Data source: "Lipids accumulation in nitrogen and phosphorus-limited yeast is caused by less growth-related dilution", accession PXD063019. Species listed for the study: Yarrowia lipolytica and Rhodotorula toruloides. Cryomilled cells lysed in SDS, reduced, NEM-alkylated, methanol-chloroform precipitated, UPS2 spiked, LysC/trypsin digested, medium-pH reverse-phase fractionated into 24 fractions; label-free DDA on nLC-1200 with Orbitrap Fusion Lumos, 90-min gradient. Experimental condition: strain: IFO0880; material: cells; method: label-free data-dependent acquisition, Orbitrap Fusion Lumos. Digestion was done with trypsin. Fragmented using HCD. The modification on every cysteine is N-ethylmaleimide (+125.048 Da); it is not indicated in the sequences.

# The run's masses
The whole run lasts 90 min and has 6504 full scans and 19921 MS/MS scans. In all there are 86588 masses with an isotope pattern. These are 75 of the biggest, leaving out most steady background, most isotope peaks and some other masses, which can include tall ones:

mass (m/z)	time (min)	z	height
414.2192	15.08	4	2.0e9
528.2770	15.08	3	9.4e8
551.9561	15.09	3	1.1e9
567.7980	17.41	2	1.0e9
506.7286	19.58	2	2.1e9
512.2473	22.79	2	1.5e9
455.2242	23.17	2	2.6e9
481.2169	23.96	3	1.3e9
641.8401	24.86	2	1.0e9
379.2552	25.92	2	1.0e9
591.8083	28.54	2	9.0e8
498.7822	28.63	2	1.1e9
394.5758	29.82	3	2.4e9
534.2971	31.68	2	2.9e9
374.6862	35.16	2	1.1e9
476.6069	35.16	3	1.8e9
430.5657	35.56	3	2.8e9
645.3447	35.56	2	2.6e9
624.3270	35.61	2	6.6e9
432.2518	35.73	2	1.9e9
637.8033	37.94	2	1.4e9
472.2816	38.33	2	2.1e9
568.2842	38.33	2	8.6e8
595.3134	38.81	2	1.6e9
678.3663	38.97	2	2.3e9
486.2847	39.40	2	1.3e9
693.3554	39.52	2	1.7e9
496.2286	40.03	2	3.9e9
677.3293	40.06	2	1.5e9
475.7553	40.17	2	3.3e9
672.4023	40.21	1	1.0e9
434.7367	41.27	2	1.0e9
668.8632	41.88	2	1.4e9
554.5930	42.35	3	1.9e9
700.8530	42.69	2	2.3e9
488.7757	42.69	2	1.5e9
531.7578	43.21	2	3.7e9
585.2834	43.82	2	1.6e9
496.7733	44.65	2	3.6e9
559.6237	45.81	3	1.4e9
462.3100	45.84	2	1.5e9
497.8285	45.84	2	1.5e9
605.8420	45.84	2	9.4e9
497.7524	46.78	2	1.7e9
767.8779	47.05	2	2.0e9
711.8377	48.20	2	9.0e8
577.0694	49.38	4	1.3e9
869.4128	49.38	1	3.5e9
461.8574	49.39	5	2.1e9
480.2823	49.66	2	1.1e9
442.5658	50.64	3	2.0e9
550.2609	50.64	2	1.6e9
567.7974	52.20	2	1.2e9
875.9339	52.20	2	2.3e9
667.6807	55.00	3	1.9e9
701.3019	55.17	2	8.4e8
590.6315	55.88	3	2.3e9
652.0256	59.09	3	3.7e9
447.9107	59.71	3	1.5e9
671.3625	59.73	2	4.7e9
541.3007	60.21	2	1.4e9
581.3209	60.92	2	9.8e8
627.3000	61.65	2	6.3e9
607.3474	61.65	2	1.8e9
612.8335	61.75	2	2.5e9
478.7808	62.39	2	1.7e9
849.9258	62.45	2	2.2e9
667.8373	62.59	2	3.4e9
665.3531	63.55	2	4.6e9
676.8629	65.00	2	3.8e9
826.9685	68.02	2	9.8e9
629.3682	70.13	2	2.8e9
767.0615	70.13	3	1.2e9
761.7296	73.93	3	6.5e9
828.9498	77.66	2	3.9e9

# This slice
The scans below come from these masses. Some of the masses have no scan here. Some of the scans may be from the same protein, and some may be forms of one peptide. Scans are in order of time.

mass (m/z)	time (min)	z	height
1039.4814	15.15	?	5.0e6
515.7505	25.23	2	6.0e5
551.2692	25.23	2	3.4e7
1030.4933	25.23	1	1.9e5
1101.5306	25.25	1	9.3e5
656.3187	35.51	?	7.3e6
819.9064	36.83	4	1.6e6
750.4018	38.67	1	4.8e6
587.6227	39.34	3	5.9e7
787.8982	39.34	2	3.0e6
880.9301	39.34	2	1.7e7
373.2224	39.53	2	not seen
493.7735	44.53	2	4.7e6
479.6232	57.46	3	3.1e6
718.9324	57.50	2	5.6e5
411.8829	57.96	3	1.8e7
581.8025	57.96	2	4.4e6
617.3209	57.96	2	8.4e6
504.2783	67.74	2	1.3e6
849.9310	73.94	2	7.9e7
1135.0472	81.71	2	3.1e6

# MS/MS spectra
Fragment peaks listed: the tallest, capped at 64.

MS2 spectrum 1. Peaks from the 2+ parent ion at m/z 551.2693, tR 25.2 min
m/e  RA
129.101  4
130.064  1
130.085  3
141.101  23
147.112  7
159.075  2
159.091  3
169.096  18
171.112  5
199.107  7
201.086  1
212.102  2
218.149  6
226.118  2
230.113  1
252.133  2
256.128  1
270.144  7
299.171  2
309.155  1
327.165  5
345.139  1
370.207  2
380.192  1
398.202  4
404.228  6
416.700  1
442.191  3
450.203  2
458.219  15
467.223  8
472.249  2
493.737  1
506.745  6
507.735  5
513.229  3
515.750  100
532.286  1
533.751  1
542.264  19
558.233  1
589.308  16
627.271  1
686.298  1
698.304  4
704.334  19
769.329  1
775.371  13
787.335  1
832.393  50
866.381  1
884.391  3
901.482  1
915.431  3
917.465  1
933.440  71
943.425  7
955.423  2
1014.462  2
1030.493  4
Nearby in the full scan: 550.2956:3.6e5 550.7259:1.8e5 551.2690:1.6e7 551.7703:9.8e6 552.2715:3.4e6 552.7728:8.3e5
Annotation: y1-H2O+ at 129.10 | y1-NH3+ at 130.09 | a2+ at 141.10 | y1+ at 147.11 | int TG at 159.08 | imm(W) at 159.09 | b2+ at 169.10 | int PT-CO at 171.11 | int PT at 199.11 | int TGA-H2O at 212.10 | y2+ at 218.15 | int TGA at 230.11 | b3-H2O+ at 252.13 | int PTG at 256.13 | b3+ at 270.14 | a4+ at 299.17 | b4-H2O+ at 309.16 | b4+ at 327.17 | int TGAD at 345.14 | a5+ at 370.21 | b5-H2O+ at 380.19 | b5+ at 398.20 | y3+ at 404.23 | y8++ at 416.70 | int PTGAD at 442.19 | y9-H2O++ at 458.22 | y9++ at 467.22 | y10-H2O++ at 506.75 | b6+ at 513.23 | y10++ at 515.75 | y4+ at 532.29 | parent-H2O++ at 542.26 | y5+ at 589.31 | b8+ at 698.30 | y6+ at 704.33 | y7+ at 775.37 | y8+ at 832.39 | b9-H2O+ at 866.38 | b9+ at 884.39 | y9-H2O+ at 915.43 | y9+ at 933.44 | b10+ at 955.42 | y10+ at 1030.49
First choice: APTGADGQWAK, probability 99%

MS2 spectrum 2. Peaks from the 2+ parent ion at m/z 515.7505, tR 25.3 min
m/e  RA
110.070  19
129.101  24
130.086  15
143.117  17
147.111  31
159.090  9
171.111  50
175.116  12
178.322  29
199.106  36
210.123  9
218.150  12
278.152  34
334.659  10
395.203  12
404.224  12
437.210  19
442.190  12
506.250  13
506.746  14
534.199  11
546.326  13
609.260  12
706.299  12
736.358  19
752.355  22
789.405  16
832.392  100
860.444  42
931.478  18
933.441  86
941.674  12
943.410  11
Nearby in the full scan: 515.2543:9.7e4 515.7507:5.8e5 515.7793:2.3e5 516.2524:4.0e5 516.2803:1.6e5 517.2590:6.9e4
Relative to scan 1, this peptide measures about 71.04 Da lighter. The two peak together, so the shorter may have broken off the longer in the ion source. Recurring here: that scan's y1+, y2+, y3+, y8+ and y9+. Moved by the same mass: that scan's b3+ to 199.11 (b2+ here), b6+ to 442.19 (b5+ here).
Annotation: y1-H2O+ at 129.10 | y1-NH3+ at 130.09 | y1+ at 147.11 | imm(W) at 159.09 | a2+ at 171.11 | b2+ at 199.11 | y2+ at 218.15 | y3+ at 404.22 | b5+ at 442.19 | parent-H2O++ at 506.75 | b7-H2O+ at 609.26 | y8+ at 832.39 | y9+ at 933.44
First choice: PTGADGQWAK, probability 99%

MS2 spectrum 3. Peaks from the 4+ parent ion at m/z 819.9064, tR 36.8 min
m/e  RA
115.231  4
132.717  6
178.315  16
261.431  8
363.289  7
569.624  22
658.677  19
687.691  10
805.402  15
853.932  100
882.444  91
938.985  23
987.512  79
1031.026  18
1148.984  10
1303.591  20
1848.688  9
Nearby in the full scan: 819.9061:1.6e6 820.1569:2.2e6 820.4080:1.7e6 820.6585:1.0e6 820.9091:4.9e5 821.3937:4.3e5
Annotation: y17+++ at 569.62 | y20+++ at 658.68 | y21+++ at 687.69 | y16++ at 805.40 | y17++ at 853.93 | y18++ at 882.44 | y19++ at 938.99 | y20++ at 987.51 | y21++ at 1031.03 | b14+ at 1303.59
First choice: VRNGSQQGSSGSASPIGPPPGRPYPSSGPPSASR, probability 60%

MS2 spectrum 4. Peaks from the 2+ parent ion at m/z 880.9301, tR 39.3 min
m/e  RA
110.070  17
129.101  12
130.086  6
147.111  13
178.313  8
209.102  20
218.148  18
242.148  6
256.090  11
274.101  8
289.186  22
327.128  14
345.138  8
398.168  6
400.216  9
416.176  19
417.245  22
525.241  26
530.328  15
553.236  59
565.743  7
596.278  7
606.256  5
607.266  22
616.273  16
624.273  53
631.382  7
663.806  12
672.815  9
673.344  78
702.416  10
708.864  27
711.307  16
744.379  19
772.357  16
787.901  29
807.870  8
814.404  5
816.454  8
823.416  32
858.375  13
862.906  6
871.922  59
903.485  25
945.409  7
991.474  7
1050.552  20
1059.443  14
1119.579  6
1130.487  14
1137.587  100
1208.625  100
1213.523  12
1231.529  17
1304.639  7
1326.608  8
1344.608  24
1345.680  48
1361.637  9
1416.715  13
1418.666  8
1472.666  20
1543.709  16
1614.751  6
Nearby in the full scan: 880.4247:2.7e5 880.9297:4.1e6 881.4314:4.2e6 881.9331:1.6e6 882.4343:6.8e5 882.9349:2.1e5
Annotation: imm(H) at 110.07 | y1-H2O+ at 129.10 | y1-NH3+ at 130.09 | y1+ at 147.11 | int AH at 209.10 | y2+ at 218.15 | int LQ at 242.15 | b3-H2O+ at 256.09 | b3+ at 274.10 | y3+ at 289.19 | b4-H2O+ at 327.13 | b4+ at 345.14 | b5-H2O+ at 398.17 | y4-NH3+ at 400.22 | b5+ at 416.18 | y4+ at 417.25 | a6+ at 525.24 | y5+ at 530.33 | b6+ at 553.24 | b12++ at 565.74 | a7+ at 596.28 | b7-H2O+ at 606.26 | b13-H2O++ at 607.27 | b13++ at 616.27 | b7+ at 624.27 | y6+ at 631.38 | b14-H2O++ at 663.81 | b14++ at 672.82 | y13++ at 673.34 | y7+ at 702.42 | y14++ at 708.86 | b8+ at 711.31 | y15++ at 744.38 | b16++ at 772.36 | y16++ at 787.90 | b17++ at 807.87 | y17-H2O++ at 814.40 | y8+ at 816.45 | y17++ at 823.42 | b9+ at 858.38 | parent-H2O++ at 871.92 | y9+ at 903.49 | b10+ at 945.41 | y10+ at 1050.55 | b11+ at 1059.44 | y11-H2O+ at 1119.58 | b12+ at 1130.49 | y11+ at 1137.59 | y12+ at 1208.63 | b13-H2O+ at 1213.52 | b13+ at 1231.53 | b14-H2O+ at 1326.61 | b14+ at 1344.61 | y13+ at 1345.68 | y14+ at 1416.72 | b15+ at 1472.67 | b16+ at 1543.71 | b17+ at 1614.75
First choice: DASAAHASFSNATLQAAK, probability 99%

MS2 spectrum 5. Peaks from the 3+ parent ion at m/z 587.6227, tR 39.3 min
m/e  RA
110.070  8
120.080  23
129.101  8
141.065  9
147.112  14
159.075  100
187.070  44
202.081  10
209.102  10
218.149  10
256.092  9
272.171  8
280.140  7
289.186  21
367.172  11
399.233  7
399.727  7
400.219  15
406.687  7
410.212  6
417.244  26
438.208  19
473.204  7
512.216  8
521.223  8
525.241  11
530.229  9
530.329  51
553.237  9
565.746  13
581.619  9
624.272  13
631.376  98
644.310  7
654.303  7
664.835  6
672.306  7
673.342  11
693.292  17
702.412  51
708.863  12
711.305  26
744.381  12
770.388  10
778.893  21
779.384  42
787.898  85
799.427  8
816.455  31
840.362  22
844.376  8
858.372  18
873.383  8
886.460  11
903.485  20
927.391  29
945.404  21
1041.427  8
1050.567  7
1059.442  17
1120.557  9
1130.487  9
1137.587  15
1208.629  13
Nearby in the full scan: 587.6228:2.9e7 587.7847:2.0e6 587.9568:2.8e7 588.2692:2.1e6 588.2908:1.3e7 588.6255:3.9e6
Same neutral mass as scan 4, at another charge and at about the same time. The peaks in common include scan 4's y9+, y10+, y11+, y12+, y13++, y14++, y15++ and y16++.
Annotation: imm(H) at 110.07 | imm(F) at 120.08 | y1-H2O+ at 129.10 | y1+ at 147.11 | a2+ at 159.08 | b2+ at 187.07 | int SN at 202.08 | int AH at 209.10 | y2+ at 218.15 | b3-H2O+ at 256.09 | int AAH at 280.14 | y3+ at 289.19 | int SAAH at 367.17 | y4-H2O+ at 399.23 | y8-H2O++ at 399.73 | y4-NH3+ at 400.22 | y4+ at 417.24 | b10++ at 473.20 | b11-H2O++ at 521.22 | a6+ at 525.24 | b11++ at 530.23 | y5+ at 530.33 | b6+ at 553.24 | b12++ at 565.75 | parent-H2O+++ at 581.62 | b7+ at 624.27 | y6+ at 631.38 | y13-NH3++ at 664.84 | y13++ at 673.34 | b8-H2O+ at 693.29 | y7+ at 702.41 | y14++ at 708.86 | b8+ at 711.31 | y15++ at 744.38 | y16-H2O++ at 778.89 | y16-NH3++ at 779.38 | y16++ at 787.90 | y8-NH3+ at 799.43 | y8+ at 816.46 | b9-H2O+ at 840.36 | b9+ at 858.37 | y9-NH3+ at 886.46 | y9+ at 903.49 | b10-H2O+ at 927.39 | b10+ at 945.40 | b11-H2O+ at 1041.43 | y10+ at 1050.57 | b11+ at 1059.44 | y11-NH3+ at 1120.56 | b12+ at 1130.49 | y11+ at 1137.59 | y12+ at 1208.63
First choice: DASAAHASFSNATLQAAK, probability 99%

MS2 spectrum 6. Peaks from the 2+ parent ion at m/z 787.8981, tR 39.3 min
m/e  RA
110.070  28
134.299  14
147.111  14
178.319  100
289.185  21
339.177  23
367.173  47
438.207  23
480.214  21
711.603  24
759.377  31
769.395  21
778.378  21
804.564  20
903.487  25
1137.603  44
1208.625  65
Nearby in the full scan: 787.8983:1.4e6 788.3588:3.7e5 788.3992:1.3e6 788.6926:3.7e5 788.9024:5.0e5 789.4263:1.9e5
Against scan 4, the neutral mass is about 186.06 Da lighter. The two peak together, so the shorter may have broken off the longer in the ion source. The peaks in common include scan 4's y1+, y3+, y9+, y11+ and y12+. Moved by the same mass: that scan's b6+ to 367.17 (b4+ here), b7+ to 438.21 (b5+ here).
Annotation: imm(H) at 110.07 | y1+ at 147.11 | y3+ at 289.19 | a4+ at 339.18 | b4+ at 367.17 | b5+ at 438.21 | y9+ at 903.49 | y11+ at 1137.60 | y12+ at 1208.63
First choice: SAAHASFSNATLQAAK, probability 90%

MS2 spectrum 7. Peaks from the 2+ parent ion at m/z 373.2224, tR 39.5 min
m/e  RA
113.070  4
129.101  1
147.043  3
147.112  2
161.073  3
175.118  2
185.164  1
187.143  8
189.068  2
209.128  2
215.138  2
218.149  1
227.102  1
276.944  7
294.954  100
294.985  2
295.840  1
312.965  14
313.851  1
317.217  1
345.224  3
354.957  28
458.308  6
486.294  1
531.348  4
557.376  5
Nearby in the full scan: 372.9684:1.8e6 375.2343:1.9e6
Annotation: a2+ at 161.07 | y1+ at 175.12 | b2+ at 189.07 | y3+ at 345.22 | y4+ at 458.31 | y5+ at 557.38
First choice: GMVLVAR, probability 75%

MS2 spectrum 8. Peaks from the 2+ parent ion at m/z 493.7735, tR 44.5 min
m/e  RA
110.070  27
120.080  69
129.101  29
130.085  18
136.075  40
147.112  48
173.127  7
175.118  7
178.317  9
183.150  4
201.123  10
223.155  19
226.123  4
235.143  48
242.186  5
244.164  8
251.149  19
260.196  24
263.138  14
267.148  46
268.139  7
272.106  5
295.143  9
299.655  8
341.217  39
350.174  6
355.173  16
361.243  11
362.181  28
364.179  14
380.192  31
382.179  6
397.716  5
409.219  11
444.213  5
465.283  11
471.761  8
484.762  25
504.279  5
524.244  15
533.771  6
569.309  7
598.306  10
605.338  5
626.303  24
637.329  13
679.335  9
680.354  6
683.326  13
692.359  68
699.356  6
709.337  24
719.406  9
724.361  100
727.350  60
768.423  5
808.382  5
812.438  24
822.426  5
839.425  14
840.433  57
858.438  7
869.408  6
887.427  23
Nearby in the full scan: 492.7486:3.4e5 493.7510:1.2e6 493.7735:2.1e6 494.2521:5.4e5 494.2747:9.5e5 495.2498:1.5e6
Annotation: imm(F) at 120.08 | y1-H2O+ at 129.10 | y1-NH3+ at 130.09 | y1+ at 147.11 | y2-H2O+ at 242.19 | y2+ at 260.20 | b2+ at 268.14 | b7-H2O++ at 355.17 | y3+ at 361.24 | b7++ at 364.18 | b4+ at 382.18 | parent-H2O++ at 484.76 | a6+ at 598.31 | b6+ at 626.30 | a7+ at 699.36 | b7-H2O+ at 709.34 | y7+ at 719.41 | b7+ at 727.35 | a8+ at 812.44 | b8-H2O+ at 822.43 | b8+ at 840.43
First choice: [-17.0265]-QRGGPFTLK, probability 75%

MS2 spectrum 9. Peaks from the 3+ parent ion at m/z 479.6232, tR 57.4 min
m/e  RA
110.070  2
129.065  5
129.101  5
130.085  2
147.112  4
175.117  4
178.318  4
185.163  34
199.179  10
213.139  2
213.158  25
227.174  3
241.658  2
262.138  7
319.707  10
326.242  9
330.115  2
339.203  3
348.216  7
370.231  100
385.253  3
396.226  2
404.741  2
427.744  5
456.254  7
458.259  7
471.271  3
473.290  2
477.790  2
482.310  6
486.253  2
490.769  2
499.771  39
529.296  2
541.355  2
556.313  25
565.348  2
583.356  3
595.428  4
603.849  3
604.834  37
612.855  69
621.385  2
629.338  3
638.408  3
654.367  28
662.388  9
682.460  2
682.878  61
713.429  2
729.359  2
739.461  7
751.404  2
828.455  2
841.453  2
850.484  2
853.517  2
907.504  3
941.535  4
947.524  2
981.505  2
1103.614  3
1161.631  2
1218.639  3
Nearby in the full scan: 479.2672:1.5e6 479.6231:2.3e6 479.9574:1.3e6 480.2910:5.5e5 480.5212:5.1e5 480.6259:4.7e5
Annotation: y1+ at 175.12 | a2+ at 185.16 | int LI-CO at 199.18 | b2+ at 213.16 | int LI at 227.17 | y5++ at 319.71 | b3+ at 326.24 | y6++ at 370.23 | y7++ at 427.74 | y8++ at 456.25 | y9-H2O++ at 490.77 | y9++ at 499.77 | y4+ at 541.36 | y10++ at 556.31 | y11-H2O++ at 603.85 | y11++ at 612.86 | y5-NH3+ at 621.39 | y5+ at 638.41 | y12++ at 662.39 | y6+ at 739.46 | y9-NH3+ at 981.51
First choice: LVLISGN[+0.9840]TPPLRR, probability 99%

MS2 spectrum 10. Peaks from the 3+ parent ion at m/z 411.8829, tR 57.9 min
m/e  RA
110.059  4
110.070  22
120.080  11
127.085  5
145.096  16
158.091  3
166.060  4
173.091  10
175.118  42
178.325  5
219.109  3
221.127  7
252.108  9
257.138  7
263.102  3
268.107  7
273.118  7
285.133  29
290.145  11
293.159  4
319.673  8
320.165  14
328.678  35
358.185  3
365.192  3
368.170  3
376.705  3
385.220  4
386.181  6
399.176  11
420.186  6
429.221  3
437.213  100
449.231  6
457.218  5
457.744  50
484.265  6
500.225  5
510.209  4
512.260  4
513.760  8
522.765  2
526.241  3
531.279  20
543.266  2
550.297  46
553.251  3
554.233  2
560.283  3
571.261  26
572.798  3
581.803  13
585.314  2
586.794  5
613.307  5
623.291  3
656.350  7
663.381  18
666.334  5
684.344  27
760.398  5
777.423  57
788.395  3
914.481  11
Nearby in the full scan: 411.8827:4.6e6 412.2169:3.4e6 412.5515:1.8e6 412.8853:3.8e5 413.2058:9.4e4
Annotation: imm(H) at 110.07 | imm(F) at 120.08 | a2+ at 145.10 | y1-NH3+ at 158.09 | b2+ at 173.09 | y1+ at 175.12 | y3++ at 219.11 | int HN at 252.11 | int FH-CO at 257.14 | int FD at 263.10 | y2-NH3+ at 273.12 | int FH at 285.13 | y2+ at 290.15 | int HNI at 365.19 | int TFH-H2O at 368.17 | int TFH at 386.18 | int FHN at 399.18 | y3-NH3+ at 420.19 | a4+ at 429.22 | y3+ at 437.21 | y7-NH3++ at 449.23 | b4+ at 457.22 | y7++ at 457.74 | int TFHN at 500.23 | int FHNI at 512.26 | y8-NH3++ at 522.77 | y8++ at 531.28 | a5+ at 543.27 | y4+ at 550.30 | b5-H2O+ at 553.25 | b5-NH3+ at 554.23 | b5+ at 571.26 | y9-H2O++ at 572.80 | y9++ at 581.80 | a6+ at 656.35 | y5+ at 663.38 | b6-H2O+ at 666.33 | b6+ at 684.34 | y6-NH3+ at 760.40 | y6+ at 777.42 | y7+ at 914.48
First choice: ATFHNILFDR, probability 99%

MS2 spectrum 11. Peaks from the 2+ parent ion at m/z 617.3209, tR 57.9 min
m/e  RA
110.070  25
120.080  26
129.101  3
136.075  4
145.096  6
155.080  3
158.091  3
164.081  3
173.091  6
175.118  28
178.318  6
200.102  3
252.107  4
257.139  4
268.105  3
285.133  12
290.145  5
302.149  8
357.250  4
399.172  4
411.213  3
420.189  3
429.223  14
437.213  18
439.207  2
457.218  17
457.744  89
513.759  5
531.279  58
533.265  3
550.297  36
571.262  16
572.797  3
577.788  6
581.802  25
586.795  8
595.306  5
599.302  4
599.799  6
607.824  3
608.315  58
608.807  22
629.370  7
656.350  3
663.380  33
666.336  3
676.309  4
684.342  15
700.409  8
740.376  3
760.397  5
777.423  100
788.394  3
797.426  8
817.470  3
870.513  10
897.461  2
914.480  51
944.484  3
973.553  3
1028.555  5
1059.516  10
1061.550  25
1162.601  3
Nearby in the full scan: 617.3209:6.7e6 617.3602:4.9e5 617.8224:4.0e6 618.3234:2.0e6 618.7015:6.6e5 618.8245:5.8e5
Same neutral mass as scan 10, in a different charge state and at about the same time. Shared peaks include that scan's y3+, y4+, y5+, y6+, y7+, y7++, y8++ and y9++.
Annotation: imm(H) at 110.07 | imm(F) at 120.08 | a2+ at 145.10 | b2-H2O+ at 155.08 | y1-NH3+ at 158.09 | b2+ at 173.09 | y1+ at 175.12 | int HN at 252.11 | int FH-CO at 257.14 | int FH at 285.13 | y2+ at 290.15 | b3-H2O+ at 302.15 | y3-NH3+ at 420.19 | a4+ at 429.22 | y3+ at 437.21 | b4-H2O+ at 439.21 | b4+ at 457.22 | y7++ at 457.74 | y8++ at 531.28 | y4-NH3+ at 533.27 | y4+ at 550.30 | b5+ at 571.26 | y9-H2O++ at 572.80 | y9++ at 581.80 | parent-H2O++ at 608.32 | parent-NH3++ at 608.81 | a6+ at 656.35 | y5+ at 663.38 | b6-H2O+ at 666.34 | b6+ at 684.34 | y6-NH3+ at 760.40 | y6+ at 777.42 | b7+ at 797.43 | y7-NH3+ at 897.46 | y7+ at 914.48 | b9+ at 1059.52 | y8+ at 1061.55 | y9+ at 1162.60
First choice: ATFHNILFDR, probability 99%

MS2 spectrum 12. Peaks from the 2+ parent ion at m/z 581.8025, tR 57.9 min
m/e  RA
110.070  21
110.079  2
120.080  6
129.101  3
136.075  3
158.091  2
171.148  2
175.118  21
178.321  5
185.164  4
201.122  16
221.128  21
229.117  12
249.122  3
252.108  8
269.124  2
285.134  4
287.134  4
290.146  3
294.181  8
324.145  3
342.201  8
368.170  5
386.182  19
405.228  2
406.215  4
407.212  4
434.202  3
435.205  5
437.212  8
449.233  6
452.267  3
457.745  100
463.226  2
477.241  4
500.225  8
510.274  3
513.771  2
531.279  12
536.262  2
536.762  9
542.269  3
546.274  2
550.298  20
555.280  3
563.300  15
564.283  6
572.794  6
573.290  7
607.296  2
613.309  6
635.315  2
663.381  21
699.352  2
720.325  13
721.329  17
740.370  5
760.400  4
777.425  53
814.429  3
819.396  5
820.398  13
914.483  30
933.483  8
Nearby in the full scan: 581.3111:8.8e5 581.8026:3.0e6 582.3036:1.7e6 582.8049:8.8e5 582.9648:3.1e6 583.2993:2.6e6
Against scan 10, the neutral mass is about 71.04 Da lighter. The two peak together, so the shorter may have broken off the longer in the ion source. The peaks in common include that scan's y2+, y3+, y4+, y5+, y6+, y7+, y7++ and y8++. Shifted by that mass: scan 10's b4+ to 386.18 (b3+ here), b5+ to 500.23 (b4+ here), b6+ to 613.31 (b5+ here).
Annotation: imm(H) at 110.07 | imm(F) at 120.08 | y1-NH3+ at 158.09 | y1+ at 175.12 | a2+ at 221.13 | b2+ at 249.12 | int HN at 252.11 | int FH at 285.13 | y2+ at 290.15 | b3-H2O+ at 368.17 | b3+ at 386.18 | y3+ at 437.21 | y7-NH3++ at 449.23 | y7++ at 457.75 | b4+ at 500.23 | y8++ at 531.28 | y4+ at 550.30 | parent-H2O++ at 572.79 | parent-NH3++ at 573.29 | b5+ at 613.31 | y5+ at 663.38 | y6-NH3+ at 760.40 | y6+ at 777.43 | y7+ at 914.48
First choice: TFHNILFDR, probability 99%

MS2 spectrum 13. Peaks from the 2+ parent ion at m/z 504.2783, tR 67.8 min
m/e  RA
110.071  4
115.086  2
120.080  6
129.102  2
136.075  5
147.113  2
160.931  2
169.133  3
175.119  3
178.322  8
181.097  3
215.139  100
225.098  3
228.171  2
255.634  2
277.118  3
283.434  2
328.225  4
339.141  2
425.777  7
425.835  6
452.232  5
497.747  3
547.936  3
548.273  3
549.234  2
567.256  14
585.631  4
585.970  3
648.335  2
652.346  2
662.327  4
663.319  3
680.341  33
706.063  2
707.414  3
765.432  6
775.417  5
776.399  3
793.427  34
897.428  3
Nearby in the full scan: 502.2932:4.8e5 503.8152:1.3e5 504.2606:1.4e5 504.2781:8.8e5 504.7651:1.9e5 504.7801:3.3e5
Annotation: imm(H) at 110.07 | y2+ at 215.14 | b2+ at 225.10 | y3+ at 328.23 | b3+ at 339.14 | b4+ at 452.23 | b5-H2O+ at 549.23 | b5+ at 567.26 | a6+ at 652.35 | b6-H2O+ at 662.33 | b6-NH3+ at 663.32 | b6+ at 680.34 | a7+ at 765.43 | b7-H2O+ at 775.42 | b7-NH3+ at 776.40 | b7+ at 793.43
First choice: SHNIDILPV, probability 99%

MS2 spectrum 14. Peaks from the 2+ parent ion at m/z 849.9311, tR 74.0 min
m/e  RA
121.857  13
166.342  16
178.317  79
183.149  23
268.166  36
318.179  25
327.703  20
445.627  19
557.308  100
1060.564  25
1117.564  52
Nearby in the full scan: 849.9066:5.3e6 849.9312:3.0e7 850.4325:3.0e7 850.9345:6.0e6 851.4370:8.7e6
Annotation: a2+ at 183.15 | b3+ at 268.17 | y4+ at 318.18 | y7+ at 557.31 | y13+ at 1117.56
First choice: PLGWQGFDAGLPAAGGGK, probability 60%

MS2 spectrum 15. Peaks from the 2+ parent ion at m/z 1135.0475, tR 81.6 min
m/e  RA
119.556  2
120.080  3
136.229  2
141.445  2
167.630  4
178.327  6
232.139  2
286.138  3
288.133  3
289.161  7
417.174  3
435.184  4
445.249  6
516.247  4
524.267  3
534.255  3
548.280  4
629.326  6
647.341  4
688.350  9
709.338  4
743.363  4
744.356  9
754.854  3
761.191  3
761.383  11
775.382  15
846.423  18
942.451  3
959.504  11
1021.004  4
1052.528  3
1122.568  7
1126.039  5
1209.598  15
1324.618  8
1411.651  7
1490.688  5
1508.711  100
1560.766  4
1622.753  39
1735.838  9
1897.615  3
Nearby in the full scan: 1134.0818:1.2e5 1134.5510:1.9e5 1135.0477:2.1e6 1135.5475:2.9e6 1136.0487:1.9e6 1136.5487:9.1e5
Annotation: imm(F) at 120.08 | y2+ at 232.14 | b3+ at 286.14 | y3+ at 289.16 | int EGTF at 435.18 | y5+ at 445.25 | b5-H2O+ at 516.25 | b5+ at 534.26 | b6-H2O+ at 629.33 | b6+ at 647.34 | y7+ at 688.35 | b7-H2O+ at 743.36 | b7-NH3+ at 744.36 | y15++ at 754.85 | b7+ at 761.38 | y8+ at 775.38 | y9+ at 846.42 | y10+ at 959.50 | y20++ at 1021.00 | y11+ at 1122.57 | parent-H2O++ at 1126.04 | y12+ at 1209.60 | y13+ at 1324.62 | y14+ at 1411.65 | y15-H2O+ at 1490.69 | y15+ at 1508.71 | y16+ at 1622.75 | y17+ at 1735.84
First choice: VEGTFLNPSDSYLASGWGVGGR, probability 99%

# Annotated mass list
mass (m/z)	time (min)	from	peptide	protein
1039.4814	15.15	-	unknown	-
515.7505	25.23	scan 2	PTGADGQWAK	BY PROTMAP: gi|472588504|gb|EMS25976.1| CCR4-NOT transcriptional complex subunit CAF120 [Rhodosporidium toruloides NP11] gi|647396296|emb|CDR38336.1| RHTO0S03e08394g1_1 [Rhodosporidium toruloides] (A0A0K3C835)
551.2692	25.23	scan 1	APTGADGQWAK	BY PROTMAP: gi|472588504|gb|EMS25976.1| CCR4-NOT transcriptional complex subunit CAF120 [Rhodosporidium toruloides NP11] gi|647396296|emb|CDR38336.1| RHTO0S03e08394g1_1 [Rhodosporidium toruloides] (A0A0K3C835)
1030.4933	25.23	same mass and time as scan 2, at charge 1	PTGADGQWAK	BY PROTMAP: gi|472588504|gb|EMS25976.1| CCR4-NOT transcriptional complex subunit CAF120 [Rhodosporidium toruloides NP11] gi|647396296|emb|CDR38336.1| RHTO0S03e08394g1_1 [Rhodosporidium toruloides] (A0A0K3C835)
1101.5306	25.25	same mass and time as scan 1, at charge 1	APTGADGQWAK	BY PROTMAP: gi|472588504|gb|EMS25976.1| CCR4-NOT transcriptional complex subunit CAF120 [Rhodosporidium toruloides NP11] gi|647396296|emb|CDR38336.1| RHTO0S03e08394g1_1 [Rhodosporidium toruloides] (A0A0K3C835)
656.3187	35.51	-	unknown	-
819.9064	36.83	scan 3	VRNGSQQGSSGSASPIGPPPGRPYPSSGPPSASR (uncertain)	BY PROTMAP: gi|472588504|gb|EMS25976.1| CCR4-NOT transcriptional complex subunit CAF120 [Rhodosporidium toruloides NP11] gi|647396296|emb|CDR38336.1| RHTO0S03e08394g1_1 [Rhodosporidium toruloides] (A0A0K3C835), if the peptide is right
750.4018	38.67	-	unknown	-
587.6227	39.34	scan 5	DASAAHASFSNATLQAAK	Transcription factor iws1 (A0A0K3CD64)
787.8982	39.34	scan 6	SAAHASFSNATLQAAK	Transcription factor iws1 (A0A0K3CD64)
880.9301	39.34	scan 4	DASAAHASFSNATLQAAK	Transcription factor iws1 (A0A0K3CD64)
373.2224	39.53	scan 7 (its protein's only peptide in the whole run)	GMVLVAR (uncertain)	BY PROTMAP: gi|647397375|emb|CDR40351.1| RHTO0S05e02124g1_1 [Rhodosporidium toruloides] (A0A0K3CD51), if the peptide is right (rests on one peptide)
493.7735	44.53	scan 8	[-17.0265]-QRGGPFTLK (uncertain)	Mitochondrial metallochaperone Sco1 (A0A511KDK9), if the peptide is right
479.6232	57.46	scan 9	LVLISGN[+0.9840]TPPLRR	60S ribosomal protein L30 (A0A2T0AHU8)
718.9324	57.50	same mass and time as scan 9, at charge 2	LVLISGN[+0.9840]TPPLRR	60S ribosomal protein L30 (A0A2T0AHU8)
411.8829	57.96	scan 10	ATFHNILFDR	BY PROTMAP: gi|472588504|gb|EMS25976.1| CCR4-NOT transcriptional complex subunit CAF120 [Rhodosporidium toruloides NP11] gi|647396296|emb|CDR38336.1| RHTO0S03e08394g1_1 [Rhodosporidium toruloides] (A0A0K3C835)
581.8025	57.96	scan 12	TFHNILFDR	BY PROTMAP: gi|472588504|gb|EMS25976.1| CCR4-NOT transcriptional complex subunit CAF120 [Rhodosporidium toruloides NP11] gi|647396296|emb|CDR38336.1| RHTO0S03e08394g1_1 [Rhodosporidium toruloides] (A0A0K3C835)
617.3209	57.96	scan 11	ATFHNILFDR	BY PROTMAP: gi|472588504|gb|EMS25976.1| CCR4-NOT transcriptional complex subunit CAF120 [Rhodosporidium toruloides NP11] gi|647396296|emb|CDR38336.1| RHTO0S03e08394g1_1 [Rhodosporidium toruloides] (A0A0K3C835)
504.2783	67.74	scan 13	SHNIDILPV	Mitochondrial metallochaperone Sco1 (A0A511KDK9)
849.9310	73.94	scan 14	PLGWQGFDAGLPAAGGGK (uncertain)	BY PROTMAP: gi|472588504|gb|EMS25976.1| CCR4-NOT transcriptional complex subunit CAF120 [Rhodosporidium toruloides NP11] gi|647396296|emb|CDR38336.1| RHTO0S03e08394g1_1 [Rhodosporidium toruloides] (A0A0K3C835), if the peptide is right
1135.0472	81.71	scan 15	VEGTFLNPSDSYLASGWGVGGR	BY PROTMAP: gi|472588504|gb|EMS25976.1| CCR4-NOT transcriptional complex subunit CAF120 [Rhodosporidium toruloides NP11] gi|647396296|emb|CDR38336.1| RHTO0S03e08394g1_1 [Rhodosporidium toruloides] (A0A0K3C835)

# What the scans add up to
- Scans 1, 2, 10, 11, 12 and 15: 5 peptides of BY PROTMAP: gi|472588504|gb|EMS25976.1| CCR4-NOT transcriptional complex subunit CAF120 [Rhodosporidium toruloides NP11] gi|647396296|emb|CDR38336.1| RHTO0S03e08394g1_1 [Rhodosporidium toruloides] (FGENESH: predicted gene_1.521, A0A0K3C835). These scans cover residues 189-199, 454-475 and 559-568 of its 1606 residues. Scans 3 and 14 may belong here too.
- Scans 4, 5 and 6: 2 peptides of Transcription factor iws1 (FGENESH: predicted gene_4.159, A0A0K3CD64). These scans cover residues 309-326 of its 666 residues.